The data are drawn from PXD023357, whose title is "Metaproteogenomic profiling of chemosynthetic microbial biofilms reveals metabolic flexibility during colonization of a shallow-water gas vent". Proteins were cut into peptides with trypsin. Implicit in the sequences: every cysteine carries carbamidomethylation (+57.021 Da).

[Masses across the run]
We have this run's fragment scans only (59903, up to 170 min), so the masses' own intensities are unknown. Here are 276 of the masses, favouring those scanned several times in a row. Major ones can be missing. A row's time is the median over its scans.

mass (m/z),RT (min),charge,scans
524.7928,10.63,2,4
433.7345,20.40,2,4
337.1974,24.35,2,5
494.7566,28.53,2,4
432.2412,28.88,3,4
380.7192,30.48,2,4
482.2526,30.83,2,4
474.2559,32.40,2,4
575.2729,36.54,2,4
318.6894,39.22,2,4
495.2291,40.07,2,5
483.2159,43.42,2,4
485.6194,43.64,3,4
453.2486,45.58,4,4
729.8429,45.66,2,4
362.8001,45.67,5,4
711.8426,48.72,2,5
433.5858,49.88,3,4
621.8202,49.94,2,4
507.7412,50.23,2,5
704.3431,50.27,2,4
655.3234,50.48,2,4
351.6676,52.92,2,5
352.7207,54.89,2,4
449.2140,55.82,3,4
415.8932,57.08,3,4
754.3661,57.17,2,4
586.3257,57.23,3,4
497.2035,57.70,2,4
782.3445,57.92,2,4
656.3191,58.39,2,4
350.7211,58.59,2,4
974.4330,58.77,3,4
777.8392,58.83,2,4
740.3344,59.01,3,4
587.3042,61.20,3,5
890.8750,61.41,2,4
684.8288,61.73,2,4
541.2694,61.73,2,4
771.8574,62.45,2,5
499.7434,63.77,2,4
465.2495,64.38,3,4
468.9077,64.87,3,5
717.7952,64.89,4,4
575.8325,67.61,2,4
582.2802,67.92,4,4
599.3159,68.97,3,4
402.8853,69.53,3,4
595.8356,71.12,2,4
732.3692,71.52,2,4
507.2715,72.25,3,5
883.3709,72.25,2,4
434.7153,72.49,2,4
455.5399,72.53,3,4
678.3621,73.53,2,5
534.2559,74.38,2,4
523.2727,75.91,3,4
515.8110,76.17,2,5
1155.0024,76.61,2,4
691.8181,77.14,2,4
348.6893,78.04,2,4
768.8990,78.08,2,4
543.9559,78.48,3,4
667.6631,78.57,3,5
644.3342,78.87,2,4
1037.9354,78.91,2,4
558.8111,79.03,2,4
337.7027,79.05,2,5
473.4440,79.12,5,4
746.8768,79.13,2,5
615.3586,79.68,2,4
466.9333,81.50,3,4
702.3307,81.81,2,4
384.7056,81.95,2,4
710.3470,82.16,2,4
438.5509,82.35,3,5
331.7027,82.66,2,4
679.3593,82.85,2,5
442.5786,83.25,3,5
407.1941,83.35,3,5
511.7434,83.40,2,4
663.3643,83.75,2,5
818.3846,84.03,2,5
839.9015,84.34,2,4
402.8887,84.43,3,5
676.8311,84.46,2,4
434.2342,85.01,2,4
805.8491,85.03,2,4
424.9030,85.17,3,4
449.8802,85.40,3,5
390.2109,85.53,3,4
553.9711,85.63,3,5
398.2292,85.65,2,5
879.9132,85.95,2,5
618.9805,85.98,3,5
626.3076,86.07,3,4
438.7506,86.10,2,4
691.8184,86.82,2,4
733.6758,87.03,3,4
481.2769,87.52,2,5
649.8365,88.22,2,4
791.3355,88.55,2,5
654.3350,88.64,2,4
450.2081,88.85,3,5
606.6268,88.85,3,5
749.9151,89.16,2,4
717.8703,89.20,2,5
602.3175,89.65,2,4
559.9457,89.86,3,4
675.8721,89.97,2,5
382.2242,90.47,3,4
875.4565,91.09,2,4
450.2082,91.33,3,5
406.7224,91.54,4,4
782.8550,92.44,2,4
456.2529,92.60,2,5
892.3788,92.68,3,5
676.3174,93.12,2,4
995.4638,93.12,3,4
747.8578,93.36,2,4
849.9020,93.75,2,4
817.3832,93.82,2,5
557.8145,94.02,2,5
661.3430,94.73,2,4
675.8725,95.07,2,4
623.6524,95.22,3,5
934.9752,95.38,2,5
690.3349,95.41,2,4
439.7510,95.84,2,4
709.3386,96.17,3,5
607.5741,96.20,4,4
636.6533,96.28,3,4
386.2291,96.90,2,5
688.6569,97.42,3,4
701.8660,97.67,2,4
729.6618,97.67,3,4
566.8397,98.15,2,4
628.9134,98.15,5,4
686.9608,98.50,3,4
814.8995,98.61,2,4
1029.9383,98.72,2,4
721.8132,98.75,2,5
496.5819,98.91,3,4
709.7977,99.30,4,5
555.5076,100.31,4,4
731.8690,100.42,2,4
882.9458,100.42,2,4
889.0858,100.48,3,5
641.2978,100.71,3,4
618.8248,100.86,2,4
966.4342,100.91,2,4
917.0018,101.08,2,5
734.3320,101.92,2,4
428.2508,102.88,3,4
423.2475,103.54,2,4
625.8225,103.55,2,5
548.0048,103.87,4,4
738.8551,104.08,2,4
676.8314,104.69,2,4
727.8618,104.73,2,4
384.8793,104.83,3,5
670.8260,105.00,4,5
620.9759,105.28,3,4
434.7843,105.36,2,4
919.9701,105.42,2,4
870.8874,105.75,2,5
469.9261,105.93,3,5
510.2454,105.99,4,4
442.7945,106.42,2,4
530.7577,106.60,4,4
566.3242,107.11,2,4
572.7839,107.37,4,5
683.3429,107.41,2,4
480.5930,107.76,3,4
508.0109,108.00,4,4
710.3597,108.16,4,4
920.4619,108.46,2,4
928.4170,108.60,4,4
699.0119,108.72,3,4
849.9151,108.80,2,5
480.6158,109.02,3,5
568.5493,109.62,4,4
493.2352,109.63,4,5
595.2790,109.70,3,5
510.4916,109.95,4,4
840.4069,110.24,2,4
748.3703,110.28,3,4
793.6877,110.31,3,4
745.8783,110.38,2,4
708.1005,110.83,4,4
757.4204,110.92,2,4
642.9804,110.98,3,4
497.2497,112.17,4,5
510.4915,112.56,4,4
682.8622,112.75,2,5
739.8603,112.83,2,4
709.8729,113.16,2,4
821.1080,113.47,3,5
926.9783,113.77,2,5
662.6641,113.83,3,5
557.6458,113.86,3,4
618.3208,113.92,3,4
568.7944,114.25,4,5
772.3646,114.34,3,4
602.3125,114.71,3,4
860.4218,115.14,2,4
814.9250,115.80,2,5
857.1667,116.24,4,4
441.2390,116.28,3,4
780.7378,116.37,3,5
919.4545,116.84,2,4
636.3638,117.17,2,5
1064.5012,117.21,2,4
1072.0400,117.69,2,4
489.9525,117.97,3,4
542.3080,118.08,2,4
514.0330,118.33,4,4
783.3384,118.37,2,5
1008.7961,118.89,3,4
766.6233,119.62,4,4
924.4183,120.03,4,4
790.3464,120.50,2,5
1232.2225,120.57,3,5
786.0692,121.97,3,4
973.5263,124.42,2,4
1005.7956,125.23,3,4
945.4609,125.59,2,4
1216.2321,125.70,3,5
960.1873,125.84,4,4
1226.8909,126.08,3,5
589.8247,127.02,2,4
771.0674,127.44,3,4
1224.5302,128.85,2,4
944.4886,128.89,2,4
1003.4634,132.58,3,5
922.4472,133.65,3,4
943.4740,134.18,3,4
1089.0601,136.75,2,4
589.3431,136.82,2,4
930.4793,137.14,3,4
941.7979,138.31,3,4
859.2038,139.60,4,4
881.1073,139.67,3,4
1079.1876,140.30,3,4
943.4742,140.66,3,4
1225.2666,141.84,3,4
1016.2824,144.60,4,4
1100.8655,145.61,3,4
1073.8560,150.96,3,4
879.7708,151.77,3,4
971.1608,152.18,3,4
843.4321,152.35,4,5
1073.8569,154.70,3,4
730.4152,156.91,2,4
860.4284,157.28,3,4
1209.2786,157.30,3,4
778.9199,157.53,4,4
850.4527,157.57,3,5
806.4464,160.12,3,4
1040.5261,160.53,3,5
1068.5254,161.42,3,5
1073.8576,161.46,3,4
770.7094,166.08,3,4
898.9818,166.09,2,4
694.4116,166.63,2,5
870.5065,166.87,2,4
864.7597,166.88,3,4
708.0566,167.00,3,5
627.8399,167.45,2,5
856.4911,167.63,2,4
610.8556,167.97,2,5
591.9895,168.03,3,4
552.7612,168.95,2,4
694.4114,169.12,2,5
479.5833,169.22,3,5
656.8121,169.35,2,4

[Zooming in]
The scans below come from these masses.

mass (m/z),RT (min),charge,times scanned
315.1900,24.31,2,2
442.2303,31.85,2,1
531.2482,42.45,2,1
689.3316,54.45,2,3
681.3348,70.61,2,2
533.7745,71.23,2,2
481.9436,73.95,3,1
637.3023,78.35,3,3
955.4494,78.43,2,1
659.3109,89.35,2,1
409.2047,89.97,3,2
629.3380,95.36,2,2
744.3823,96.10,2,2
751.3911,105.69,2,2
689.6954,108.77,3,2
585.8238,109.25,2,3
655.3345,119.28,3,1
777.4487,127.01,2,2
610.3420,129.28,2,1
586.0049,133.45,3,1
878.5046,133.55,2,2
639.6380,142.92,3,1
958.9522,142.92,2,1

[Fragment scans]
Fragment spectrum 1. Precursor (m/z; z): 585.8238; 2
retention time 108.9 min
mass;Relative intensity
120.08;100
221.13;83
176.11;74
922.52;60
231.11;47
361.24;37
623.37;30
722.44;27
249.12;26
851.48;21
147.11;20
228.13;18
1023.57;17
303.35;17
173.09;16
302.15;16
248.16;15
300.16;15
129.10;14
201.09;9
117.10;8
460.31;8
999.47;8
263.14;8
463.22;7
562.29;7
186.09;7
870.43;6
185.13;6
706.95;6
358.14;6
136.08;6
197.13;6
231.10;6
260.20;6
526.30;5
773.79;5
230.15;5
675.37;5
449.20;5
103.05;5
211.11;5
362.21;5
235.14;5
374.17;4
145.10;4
What it could be:
1. FTAEIYVLSK, fairly confident, 95%
Peak annotations:
  120.08 immonium F
  129.10 y1-H2O+
  136.08 immonium Y
  145.10 TA-CO internal
  147.11 y1+
  173.09 TA internal
  201.09 AE internal
  221.13 a2+
  231.11 b2-H2O+
  235.14 YV-CO internal
  249.12 b2+
  263.14 YV internal
  302.15 b3-H2O+
  449.20 b4+
  562.29 b5+
  722.44 y6+
  851.48 y7+
  922.52 y8+
  1023.57 y9+

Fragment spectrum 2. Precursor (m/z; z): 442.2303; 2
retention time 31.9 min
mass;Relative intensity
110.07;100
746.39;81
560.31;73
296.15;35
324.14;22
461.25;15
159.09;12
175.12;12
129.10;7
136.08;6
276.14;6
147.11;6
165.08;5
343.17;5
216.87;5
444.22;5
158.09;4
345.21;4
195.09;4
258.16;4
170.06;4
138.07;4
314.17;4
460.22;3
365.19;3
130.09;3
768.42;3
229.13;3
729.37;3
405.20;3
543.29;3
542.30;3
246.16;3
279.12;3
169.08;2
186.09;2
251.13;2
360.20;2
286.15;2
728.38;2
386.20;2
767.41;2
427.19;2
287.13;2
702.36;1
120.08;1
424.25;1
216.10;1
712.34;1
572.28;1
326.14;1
What it could be:
1. HWVTNAR, confident, 99%
Peak annotations:
  110.07 immonium H
  158.09 y1-NH3+
  159.09 immonium W
  175.12 y1+
  186.09 NA internal
  216.10 TN internal
  229.13 y2-NH3+
  246.16 y2+
  258.16 WV-CO internal
  286.15 WV internal
  287.13 TNA internal
  296.15 a2+
  324.14 b2+
  343.17 y3-NH3+
  360.20 y3+
  365.19 y6-NH3++
  386.20 VTNA internal
  405.20 b3-H2O+
  444.22 y4-NH3+
  461.25 y4+
  542.30 y5-H2O+
  543.29 y5-NH3+
  560.31 y5+
  728.38 y6-H2O+
  729.37 y6-NH3+
  746.39 y6+

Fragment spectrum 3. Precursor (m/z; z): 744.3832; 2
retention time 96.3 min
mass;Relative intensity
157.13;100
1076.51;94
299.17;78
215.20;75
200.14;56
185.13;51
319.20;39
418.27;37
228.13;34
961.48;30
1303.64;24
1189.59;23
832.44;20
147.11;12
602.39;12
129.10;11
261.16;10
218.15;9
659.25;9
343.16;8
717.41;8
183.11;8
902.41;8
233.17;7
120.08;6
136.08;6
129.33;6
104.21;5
What it could be:
1. AINLDEDDAIVTAK, confident, 99%
Peak annotations:
  129.10 y1-H2O+
  147.11 y1+
  157.13 a2+
  185.13 b2+
  200.14 y2-H2O+
  218.15 y2+
  228.13 IN internal
  299.17 b3+
  319.20 y3+
  343.16 NLD internal
  418.27 y4+
  602.39 y6+
  717.41 y7+
  832.44 y8+
  961.48 y9+
  1076.51 y10+
  1189.59 y11+
  1303.64 y12+

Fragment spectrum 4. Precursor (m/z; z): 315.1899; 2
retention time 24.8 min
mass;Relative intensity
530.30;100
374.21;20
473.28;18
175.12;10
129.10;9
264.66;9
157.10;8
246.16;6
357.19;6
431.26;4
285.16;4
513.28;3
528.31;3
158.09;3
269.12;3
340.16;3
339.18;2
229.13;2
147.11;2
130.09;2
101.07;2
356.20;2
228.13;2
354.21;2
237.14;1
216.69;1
What it could be:
1. VGVGAAR, fairly confident, 95%
Peak annotations:
  129.10 a2+
  157.10 b2+
  158.09 y1-NH3+
  175.12 y1+
  228.13 VGA internal
  229.13 y2-NH3+
  237.14 y5++
  246.16 y2+
  285.16 GVGA internal
  356.20 y4-H2O+
  357.19 y4-NH3+
  374.21 y4+
  473.28 y5+
  513.28 y6-NH3+
  530.30 y6+

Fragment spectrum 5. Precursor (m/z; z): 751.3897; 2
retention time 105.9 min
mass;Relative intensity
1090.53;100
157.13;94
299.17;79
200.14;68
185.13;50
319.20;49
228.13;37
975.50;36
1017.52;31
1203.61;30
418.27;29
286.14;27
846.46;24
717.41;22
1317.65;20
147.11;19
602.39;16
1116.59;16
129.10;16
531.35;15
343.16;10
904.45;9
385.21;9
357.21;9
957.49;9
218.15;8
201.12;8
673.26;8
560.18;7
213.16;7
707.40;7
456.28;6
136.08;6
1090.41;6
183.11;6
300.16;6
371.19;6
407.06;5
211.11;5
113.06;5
What it could be: no peptide assigned

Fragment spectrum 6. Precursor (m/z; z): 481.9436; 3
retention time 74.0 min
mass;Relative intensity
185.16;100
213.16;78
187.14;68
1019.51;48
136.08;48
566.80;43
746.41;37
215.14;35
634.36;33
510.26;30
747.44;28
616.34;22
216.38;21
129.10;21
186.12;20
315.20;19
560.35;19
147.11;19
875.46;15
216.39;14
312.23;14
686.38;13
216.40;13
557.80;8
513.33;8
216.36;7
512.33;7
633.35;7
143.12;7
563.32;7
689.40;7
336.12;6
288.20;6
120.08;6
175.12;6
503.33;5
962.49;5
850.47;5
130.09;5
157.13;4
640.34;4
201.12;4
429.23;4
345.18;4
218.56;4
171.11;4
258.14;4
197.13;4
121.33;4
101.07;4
What it could be:
1. VLVLGSEGEGLSKR, confident, 99%
Peak annotations:
  143.12 LG-CO internal
  171.11 LG internal
  175.12 y1+
  185.16 a2+
  201.12 LS internal
  213.16 b2+
  258.14 LGS internal
  312.23 b3+
  429.23 y8-H2O++
  503.33 y4+
  510.26 y10++
  557.80 y11-H2O++
  560.35 y5+
  566.80 y11++
  616.34 y12++
  689.40 y6+
  746.41 y7+
  875.46 y8+
  962.49 y9+
  1019.51 y10+

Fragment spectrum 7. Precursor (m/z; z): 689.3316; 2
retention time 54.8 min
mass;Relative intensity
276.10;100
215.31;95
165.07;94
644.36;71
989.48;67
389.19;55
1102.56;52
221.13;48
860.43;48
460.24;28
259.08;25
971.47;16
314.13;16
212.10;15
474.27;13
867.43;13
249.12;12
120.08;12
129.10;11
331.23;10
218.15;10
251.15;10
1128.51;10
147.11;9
What it could be:
1. M[Oxidation]QIESEPTDLAK, confident, 99%
Peak annotations:
  129.10 y1-H2O+
  147.11 y1+
  212.10 b2-CH4SO+
  218.15 y2+
  259.08 b2-NH3+
  276.10 b2+
  314.13 SEP internal
  331.23 y3+
  389.19 b3+
  644.36 y6+
  860.43 y8+
  971.47 y9-H2O+
  989.48 y9+
  1102.56 y10+

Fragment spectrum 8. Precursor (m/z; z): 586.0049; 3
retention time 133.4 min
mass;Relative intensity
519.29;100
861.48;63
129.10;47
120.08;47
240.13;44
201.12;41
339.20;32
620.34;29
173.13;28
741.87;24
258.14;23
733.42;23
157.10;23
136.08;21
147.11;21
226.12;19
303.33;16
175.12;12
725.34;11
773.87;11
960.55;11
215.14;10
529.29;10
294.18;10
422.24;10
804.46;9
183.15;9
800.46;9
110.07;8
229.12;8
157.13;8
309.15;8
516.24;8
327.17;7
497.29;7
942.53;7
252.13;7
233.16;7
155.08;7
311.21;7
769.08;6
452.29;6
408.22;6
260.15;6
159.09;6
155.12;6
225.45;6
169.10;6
What it could be:
1. GVTVIGPATVGAITPGAFK, confident, 99%
Peak annotations:
  120.08 immonium F
  129.10 a2+
  147.11 y1+
  155.08 GP internal
  157.10 b2+
  169.10 PA internal
  173.13 VT-CO internal
  201.12 VT internal
  215.14 IT internal
  226.12 GPA internal
  240.13 b3-H2O+
  258.14 b3+
  260.15 y5++
  294.18 y2+
  327.17 GPAT internal
  339.20 b4-H2O+
  422.24 y4+
  452.29 b5-H2O+
  519.29 y5+
  620.34 y6+
  733.42 y7+
  800.46 y17++
  804.46 y8+
  861.48 y9+
  942.53 y10-H2O+
  960.55 y10+

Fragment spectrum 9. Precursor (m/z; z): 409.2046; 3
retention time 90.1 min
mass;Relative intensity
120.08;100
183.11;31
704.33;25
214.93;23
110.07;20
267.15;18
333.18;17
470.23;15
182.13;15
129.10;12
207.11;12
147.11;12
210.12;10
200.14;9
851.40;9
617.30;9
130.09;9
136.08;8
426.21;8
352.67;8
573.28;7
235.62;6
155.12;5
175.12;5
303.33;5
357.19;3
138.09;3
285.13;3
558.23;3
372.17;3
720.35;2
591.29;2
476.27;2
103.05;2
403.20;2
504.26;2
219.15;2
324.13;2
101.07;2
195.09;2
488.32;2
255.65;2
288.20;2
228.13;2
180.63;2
What it could be:
1. QVFFSFHGEK, confident, 99%
Peak annotations:
  101.07 a1+
  110.07 immonium H
  120.08 immonium F
  129.10 y1-H2O+
  130.09 y1-NH3+
  147.11 y1+
  195.09 HG internal
  200.14 a2+
  210.12 b2-H2O+
  228.13 b2+
  235.62 y4++
  285.13 FH internal
  324.13 HGE internal
  333.18 y3+
  352.67 y6++
  357.19 b3-H2O+
  372.17 SFH internal
  403.20 parent-H2O+++
  426.21 y7++
  470.23 y4+
  504.26 b4-H2O+
  591.29 b5-H2O+
  617.30 y5+
  704.33 y6+
  851.40 y7+

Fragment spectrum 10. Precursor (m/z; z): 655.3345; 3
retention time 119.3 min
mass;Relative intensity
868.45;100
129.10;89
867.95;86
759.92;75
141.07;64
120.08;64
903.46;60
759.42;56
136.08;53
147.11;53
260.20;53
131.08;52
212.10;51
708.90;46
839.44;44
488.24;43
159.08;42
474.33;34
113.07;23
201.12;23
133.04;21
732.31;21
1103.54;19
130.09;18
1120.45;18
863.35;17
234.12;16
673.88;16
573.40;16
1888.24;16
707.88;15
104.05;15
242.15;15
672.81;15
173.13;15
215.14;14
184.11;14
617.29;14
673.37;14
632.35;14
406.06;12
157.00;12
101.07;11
What it could be:
1. GTAGCTAMREDQIITVLK, confident, 99%
Peak annotations:
  101.07 immonium Q
  104.05 immonium M
  129.10 y1-H2O+
  130.09 y1-NH3+
  131.08 a2+
  133.04 immonium C(cam)
  141.07 b2-H2O+
  147.11 y1+
  159.08 b2+
  173.13 TV-CO internal
  201.12 TV internal
  212.10 b3-H2O+
  215.14 IT internal
  242.15 QI internal
  260.20 y2+
  573.40 y5+
  673.37 y11++
  673.88 y11++ isotope
  708.90 y12++
  759.42 y13++
  759.92 y13++ isotope
  839.44 y14++
  867.95 y15++
  868.45 y15++ isotope
  903.46 y16++

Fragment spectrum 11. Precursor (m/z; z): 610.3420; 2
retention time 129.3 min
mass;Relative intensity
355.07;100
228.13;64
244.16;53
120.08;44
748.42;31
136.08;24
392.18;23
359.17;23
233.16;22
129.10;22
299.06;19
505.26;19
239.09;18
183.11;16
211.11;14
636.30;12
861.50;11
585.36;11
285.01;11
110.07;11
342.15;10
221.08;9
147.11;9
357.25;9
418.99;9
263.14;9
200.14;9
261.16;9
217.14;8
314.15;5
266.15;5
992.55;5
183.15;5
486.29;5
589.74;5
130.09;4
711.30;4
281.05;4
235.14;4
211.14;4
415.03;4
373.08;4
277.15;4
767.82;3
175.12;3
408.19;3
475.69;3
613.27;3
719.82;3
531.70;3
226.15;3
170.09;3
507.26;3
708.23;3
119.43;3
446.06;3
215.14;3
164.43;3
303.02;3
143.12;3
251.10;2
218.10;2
What it could be:
1. LNMIYVEIPK, confident, 99%
Peak annotations:
  129.10 y1-H2O+
  130.09 y1-NH3+
  136.08 immonium Y
  147.11 y1+
  200.14 a2+
  211.11 b2-NH3+
  226.15 y2-H2O+
  228.13 b2+
  244.16 y2+
  342.15 b3-NH3+
  357.25 y3+
  359.17 b3+
  392.18 YVE internal
  408.19 MIY internal
  486.29 y4+
  505.26 IYVE internal
  507.26 MIYV internal
  585.36 y5+
  748.42 y6+
  861.50 y7+
  992.55 y8+

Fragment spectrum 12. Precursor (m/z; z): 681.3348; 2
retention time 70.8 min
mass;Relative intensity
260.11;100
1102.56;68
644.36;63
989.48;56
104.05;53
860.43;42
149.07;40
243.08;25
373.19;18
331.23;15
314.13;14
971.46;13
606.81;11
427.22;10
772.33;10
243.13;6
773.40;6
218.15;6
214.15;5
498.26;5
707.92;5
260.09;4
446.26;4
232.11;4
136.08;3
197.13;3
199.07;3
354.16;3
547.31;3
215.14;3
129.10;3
Against scan 7, this peptide measures about 15.99 Da lighter. Shared peaks include that scan's y2+, y3+, y6+, y8+, y9+ and y10+. Moved by the same mass: that scan's b2+ to 260.11, b3+ to 373.19.
What it could be:
1. MQIESEPTDLAK, confident, 99%
Peak annotations:
  104.05 immonium M
  129.10 y1-H2O+
  215.14 IE-CO internal
  218.15 y2+
  232.11 a2+
  243.08 b2-NH3+
  243.13 IE internal
  260.11 b2+
  314.13 SEP internal
  331.23 y3+
  373.19 b3+
  427.22 PTDL internal
  446.26 y4+
  498.26 PTDLA internal
  547.31 y5+
  606.81 y11-H2O++
  644.36 y6+
  773.40 y7+
  860.43 y8+
  971.46 y9-H2O+
  989.48 y9+
  1102.56 y10+

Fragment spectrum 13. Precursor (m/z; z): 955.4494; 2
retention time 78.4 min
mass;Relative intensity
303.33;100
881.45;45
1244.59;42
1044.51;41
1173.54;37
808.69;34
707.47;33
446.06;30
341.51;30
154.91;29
What it could be:
1. YSISNTAEYGDYVSGKR, fairly confident, 90%
Peak annotations:
  881.45 y8+
  1044.51 y9+
  1173.54 y10+
  1244.59 y11+

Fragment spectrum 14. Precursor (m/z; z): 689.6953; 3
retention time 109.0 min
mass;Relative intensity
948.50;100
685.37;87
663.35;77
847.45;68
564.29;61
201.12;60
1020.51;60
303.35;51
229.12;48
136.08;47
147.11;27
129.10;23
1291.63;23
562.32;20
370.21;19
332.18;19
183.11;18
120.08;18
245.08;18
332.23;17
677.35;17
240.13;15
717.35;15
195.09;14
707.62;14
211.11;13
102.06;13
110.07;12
What it could be: unassigned

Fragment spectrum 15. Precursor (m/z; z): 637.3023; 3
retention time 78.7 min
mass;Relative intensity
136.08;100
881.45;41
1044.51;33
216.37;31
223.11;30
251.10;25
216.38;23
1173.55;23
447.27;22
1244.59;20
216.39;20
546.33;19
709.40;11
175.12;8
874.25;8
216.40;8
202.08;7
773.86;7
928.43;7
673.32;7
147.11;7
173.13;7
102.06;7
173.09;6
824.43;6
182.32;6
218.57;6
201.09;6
Same neutral mass as scan 13, at another charge and at about the same time. Shared peaks include that scan's y8+, y9+, y10+ and y11+.
What it could be:
1. YSISNTAEYGDYVSGKR, confident, 99%
Peak annotations:
  102.06 immonium E
  136.08 immonium Y
  173.09 TA internal
  175.12 y1+
  201.09 AE internal
  202.08 SN internal
  223.11 a2+
  251.10 b2+
  447.27 y4+
  546.33 y5+
  673.32 y12++
  709.40 y6+
  773.86 y14++
  824.43 y7+
  881.45 y8+
  1044.51 y9+
  1173.55 y10+
  1244.59 y11+

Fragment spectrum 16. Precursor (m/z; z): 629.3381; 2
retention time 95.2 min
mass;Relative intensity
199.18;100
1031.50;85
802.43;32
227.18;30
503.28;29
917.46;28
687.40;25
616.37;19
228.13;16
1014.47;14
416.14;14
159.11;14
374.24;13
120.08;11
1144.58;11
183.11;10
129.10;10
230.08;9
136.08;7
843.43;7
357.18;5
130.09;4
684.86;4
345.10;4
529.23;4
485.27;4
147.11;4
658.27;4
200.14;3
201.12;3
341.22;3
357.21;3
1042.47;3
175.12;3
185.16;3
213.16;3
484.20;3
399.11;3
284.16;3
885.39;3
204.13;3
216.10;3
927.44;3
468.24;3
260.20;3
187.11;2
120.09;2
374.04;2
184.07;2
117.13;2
What it could be:
1. LLNDDAIENLK, confident, 99%
Peak annotations:
  129.10 y1-H2O+
  130.09 y1-NH3+
  147.11 y1+
  199.18 a2+
  200.14 LN-CO internal
  227.18 b2+
  228.13 LN internal
  230.08 ND internal
  260.20 y2+
  341.22 b3+
  345.10 NDD internal
  357.18 IEN internal
  357.21 y3-NH3+
  374.24 y3+
  416.14 NDDA internal
  485.27 y4-H2O+
  503.28 y4+
  616.37 y5+
  687.40 y6+
  802.43 y7+
  917.46 y8+
  1014.47 y9-NH3+
  1031.50 y9+
  1144.58 y10+

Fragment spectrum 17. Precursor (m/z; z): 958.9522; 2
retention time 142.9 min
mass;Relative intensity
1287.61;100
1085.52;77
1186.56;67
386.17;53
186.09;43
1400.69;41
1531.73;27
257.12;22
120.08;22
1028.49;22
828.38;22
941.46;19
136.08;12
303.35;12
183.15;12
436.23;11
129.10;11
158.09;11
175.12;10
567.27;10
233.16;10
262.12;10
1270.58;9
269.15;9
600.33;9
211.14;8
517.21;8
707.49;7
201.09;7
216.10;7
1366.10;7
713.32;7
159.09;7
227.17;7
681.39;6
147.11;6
What it could be:
1. NAAEMLTTGSLNFMFNR, confident, 99%
Peak annotations:
  120.08 immonium F
  158.09 a2+
  175.12 y1+
  186.09 b2+
  201.09 AE internal
  257.12 b3+
  262.12 NF internal
  386.17 b4+
  436.23 y3+
  517.21 b5+
  567.27 y4+
  713.32 b7-H2O+
  828.38 y6+
  941.46 y7+
  1028.49 y8+
  1085.52 y9+
  1186.56 y10+
  1270.58 y11-NH3+
  1287.61 y11+
  1400.69 y12+
  1531.73 y13+

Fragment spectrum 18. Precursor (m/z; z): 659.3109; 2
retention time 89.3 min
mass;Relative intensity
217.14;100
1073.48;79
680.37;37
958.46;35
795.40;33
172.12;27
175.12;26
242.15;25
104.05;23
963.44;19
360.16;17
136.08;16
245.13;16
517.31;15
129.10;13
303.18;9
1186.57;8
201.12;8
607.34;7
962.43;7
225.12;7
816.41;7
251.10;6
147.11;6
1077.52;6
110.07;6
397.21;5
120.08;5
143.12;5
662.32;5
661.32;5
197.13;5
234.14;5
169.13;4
What it could be:
1. MLDYDYTIQR, confident, 99%
Peak annotations:
  104.05 immonium M
  136.08 immonium Y
  175.12 y1+
  217.14 a2+
  242.15 IQ internal
  245.13 b2+
  303.18 y2+
  360.16 b3+
  517.31 y4+
  680.37 y5+
  795.40 y6+
  958.46 y7+
  1073.48 y8+
  1186.57 y9+

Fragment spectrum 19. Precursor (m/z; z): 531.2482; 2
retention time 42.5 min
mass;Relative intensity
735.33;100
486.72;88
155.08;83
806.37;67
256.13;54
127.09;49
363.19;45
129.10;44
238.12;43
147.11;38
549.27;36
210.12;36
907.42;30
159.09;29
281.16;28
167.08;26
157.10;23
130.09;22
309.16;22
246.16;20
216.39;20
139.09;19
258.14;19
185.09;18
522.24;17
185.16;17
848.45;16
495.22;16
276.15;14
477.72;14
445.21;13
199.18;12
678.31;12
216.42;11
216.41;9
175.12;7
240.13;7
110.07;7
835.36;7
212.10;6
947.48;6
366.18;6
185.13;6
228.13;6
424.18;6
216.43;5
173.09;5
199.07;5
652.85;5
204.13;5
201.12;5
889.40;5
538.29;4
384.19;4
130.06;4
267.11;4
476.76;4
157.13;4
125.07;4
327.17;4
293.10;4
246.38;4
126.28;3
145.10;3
What it could be:
1. [Delta:H(2)C(2)]-AGTAGEWSEK, fairly confident, 85%
Peak annotations:
  127.09 a2+
  129.10 y1-H2O+
  130.09 y1-NH3+
  145.10 TA-CO internal
  147.11 y1+
  155.08 b2+
  159.09 immonium W
  173.09 TA internal
  228.13 a3+
  238.12 b3-H2O+
  256.13 b3+
  258.14 y2-H2O+
  276.15 y2+
  309.16 b4-H2O+
  327.17 b4+
  363.19 y3+
  366.18 b5-H2O+
  384.19 b5+
  445.21 y8-H2O++
  495.22 b6-H2O+
  522.24 parent-H2O++
  549.27 y4+
  678.31 y5+
  735.33 y6+
  806.37 y7+
  889.40 y8-H2O+
  907.42 y8+

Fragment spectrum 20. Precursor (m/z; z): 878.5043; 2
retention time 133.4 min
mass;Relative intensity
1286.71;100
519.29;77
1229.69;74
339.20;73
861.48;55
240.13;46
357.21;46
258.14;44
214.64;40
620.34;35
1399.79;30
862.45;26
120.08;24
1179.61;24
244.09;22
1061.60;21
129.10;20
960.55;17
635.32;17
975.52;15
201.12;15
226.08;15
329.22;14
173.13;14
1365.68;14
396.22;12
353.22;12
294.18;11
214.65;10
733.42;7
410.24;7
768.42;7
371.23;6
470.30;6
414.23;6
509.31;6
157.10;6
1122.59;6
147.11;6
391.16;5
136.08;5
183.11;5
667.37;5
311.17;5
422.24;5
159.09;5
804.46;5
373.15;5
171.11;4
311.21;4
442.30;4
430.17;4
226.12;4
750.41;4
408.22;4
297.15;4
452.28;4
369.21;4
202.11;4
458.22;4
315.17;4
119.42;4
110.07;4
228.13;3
Same neutral mass as scan 8, in a different charge state and at about the same time. Shared peaks include scan 8's y2+, y4+, y5+, y6+, y7+, y8+, y9+ and y10+.
What it could be:
1. GVTVIGPATVGAITPGAFK, confident, 99%
Peak annotations:
  120.08 immonium F
  129.10 a2+
  147.11 y1+
  157.10 b2+
  171.11 IG internal
  173.13 VT-CO internal
  183.11 VT-H2O internal
  201.12 VT internal
  226.12 GPA internal
  228.13 VGA internal
  240.13 b3-H2O+
  258.14 b3+
  294.18 y2+
  329.22 a4+
  339.20 b4-H2O+
  357.21 b4+
  369.21 PATV internal
  371.23 TVIG internal
  422.24 y4+
  442.30 a5+
  452.28 b5-H2O+
  470.30 b5+
  509.31 b6-H2O+
  519.29 y5+
  620.34 y6+
  733.42 y7+
  804.46 y8+
  861.48 y9+
  960.55 y10+
  1061.60 y11+
  1229.69 y13+
  1286.71 y14+
  1399.79 y15+

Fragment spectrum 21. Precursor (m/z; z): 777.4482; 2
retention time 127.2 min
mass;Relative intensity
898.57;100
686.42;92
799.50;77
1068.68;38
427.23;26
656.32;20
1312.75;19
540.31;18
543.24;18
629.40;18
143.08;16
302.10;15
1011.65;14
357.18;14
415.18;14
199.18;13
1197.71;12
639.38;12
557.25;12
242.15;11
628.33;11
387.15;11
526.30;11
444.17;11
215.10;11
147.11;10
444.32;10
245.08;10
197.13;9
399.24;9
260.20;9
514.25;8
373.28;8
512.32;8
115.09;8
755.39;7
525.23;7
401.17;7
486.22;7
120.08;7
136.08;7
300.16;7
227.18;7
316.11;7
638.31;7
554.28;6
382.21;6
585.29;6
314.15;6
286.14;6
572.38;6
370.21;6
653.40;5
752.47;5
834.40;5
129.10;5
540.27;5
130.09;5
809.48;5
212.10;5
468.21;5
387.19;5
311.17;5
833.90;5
What it could be:
1. AAVDEGIVIGGGAALIK, confident, 99%
Peak annotations:
  115.09 a2+
  129.10 y1-H2O+
  130.09 y1-NH3+
  143.08 b2+
  147.11 y1+
  199.18 LI-CO internal
  215.10 VD internal
  227.18 LI internal
  242.15 b3+
  245.08 DE internal
  260.20 y2+
  286.14 AVD internal
  300.16 EGI internal
  302.10 DEG internal
  357.18 b4+
  373.28 y3+
  401.17 VDEG internal
  415.18 AVDE internal
  444.32 y4+
  468.21 b5-H2O+
  486.22 b5+
  525.23 b6-H2O+
  543.24 b6+
  572.38 y6+
  628.33 a7+
  629.40 y7+
  638.31 b7-H2O+
  656.32 b7+
  686.42 y8+
  755.39 b8+
  799.50 y9+
  898.57 y10+
  1011.65 y11+
  1068.68 y12+
  1197.71 y13+
  1312.75 y14+

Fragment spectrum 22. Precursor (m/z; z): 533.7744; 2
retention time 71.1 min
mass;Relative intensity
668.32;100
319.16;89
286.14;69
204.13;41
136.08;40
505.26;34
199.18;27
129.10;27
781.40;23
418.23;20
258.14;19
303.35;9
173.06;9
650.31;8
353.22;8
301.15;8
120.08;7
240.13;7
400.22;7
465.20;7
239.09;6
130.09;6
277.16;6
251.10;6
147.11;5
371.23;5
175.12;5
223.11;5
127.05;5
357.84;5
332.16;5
What it could be:
1. GDLIYSVN[Deamidated]GK, confident, 99%
Peak annotations:
  129.10 y1-H2O+
  130.09 y1-NH3+
  136.08 immonium Y
  147.11 y1+
  173.06 b2+
  204.13 y2+
  223.11 YS-CO internal
  251.10 YS internal
  258.14 a3+
  277.16 IY internal
  286.14 b3+
  301.15 y3-H2O+
  319.16 y3+
  400.22 y4-H2O+
  418.23 y4+
  465.20 YSVN[Deamidated] internal
  505.26 y5+
  650.31 y6-H2O+
  668.32 y6+
  781.40 y7+

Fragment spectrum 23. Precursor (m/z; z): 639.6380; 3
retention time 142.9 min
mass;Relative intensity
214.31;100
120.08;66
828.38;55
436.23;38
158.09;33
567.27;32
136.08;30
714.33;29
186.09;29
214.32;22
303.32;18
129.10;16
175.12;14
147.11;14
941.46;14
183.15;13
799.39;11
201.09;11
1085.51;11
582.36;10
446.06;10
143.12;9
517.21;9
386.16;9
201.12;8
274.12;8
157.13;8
Same neutral mass as scan 17, at another charge and at about the same time. Recurring here: that scan's b4+, b5+, y1+, y3+, y4+, y6+, y7+ and y9+.
What it could be:
1. NAAEMLTTGSLNFMFNR, confident, 99%
Peak annotations:
  120.08 immonium F
  158.09 a2+
  175.12 y1+
  186.09 b2+
  201.09 AE internal
  201.12 SL internal
  386.16 b4+
  436.23 y3+
  517.21 b5+
  567.27 y4+
  714.33 y5+
  828.38 y6+
  941.46 y7+
  1085.51 y9+

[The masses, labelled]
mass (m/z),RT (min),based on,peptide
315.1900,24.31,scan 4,VGVGAAR
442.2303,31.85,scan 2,HWVTNAR
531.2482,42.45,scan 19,[Delta:H(2)C(2)]-AGTAGEWSEK
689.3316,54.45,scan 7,M[Oxidation]QIESEPTDLAK
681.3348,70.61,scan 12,MQIESEPTDLAK
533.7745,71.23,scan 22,GDLIYSVN[Deamidated]GK
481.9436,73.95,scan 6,VLVLGSEGEGLSKR
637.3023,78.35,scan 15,YSISNTAEYGDYVSGKR
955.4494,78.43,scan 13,YSISNTAEYGDYVSGKR
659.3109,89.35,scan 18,MLDYDYTIQR
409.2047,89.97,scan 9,QVFFSFHGEK
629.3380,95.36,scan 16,LLNDDAIENLK
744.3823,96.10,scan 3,AINLDEDDAIVTAK
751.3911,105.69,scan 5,no label
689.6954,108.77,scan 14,no label
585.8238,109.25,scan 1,FTAEIYVLSK
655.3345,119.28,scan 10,GTAGCTAMREDQIITVLK
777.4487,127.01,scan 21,AAVDEGIVIGGGAALIK
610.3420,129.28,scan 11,LNMIYVEIPK
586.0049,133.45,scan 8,GVTVIGPATVGAITPGAFK
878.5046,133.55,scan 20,GVTVIGPATVGAITPGAFK
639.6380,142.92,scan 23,NAAEMLTTGSLNFMFNR
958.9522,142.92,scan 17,NAAEMLTTGSLNFMFNR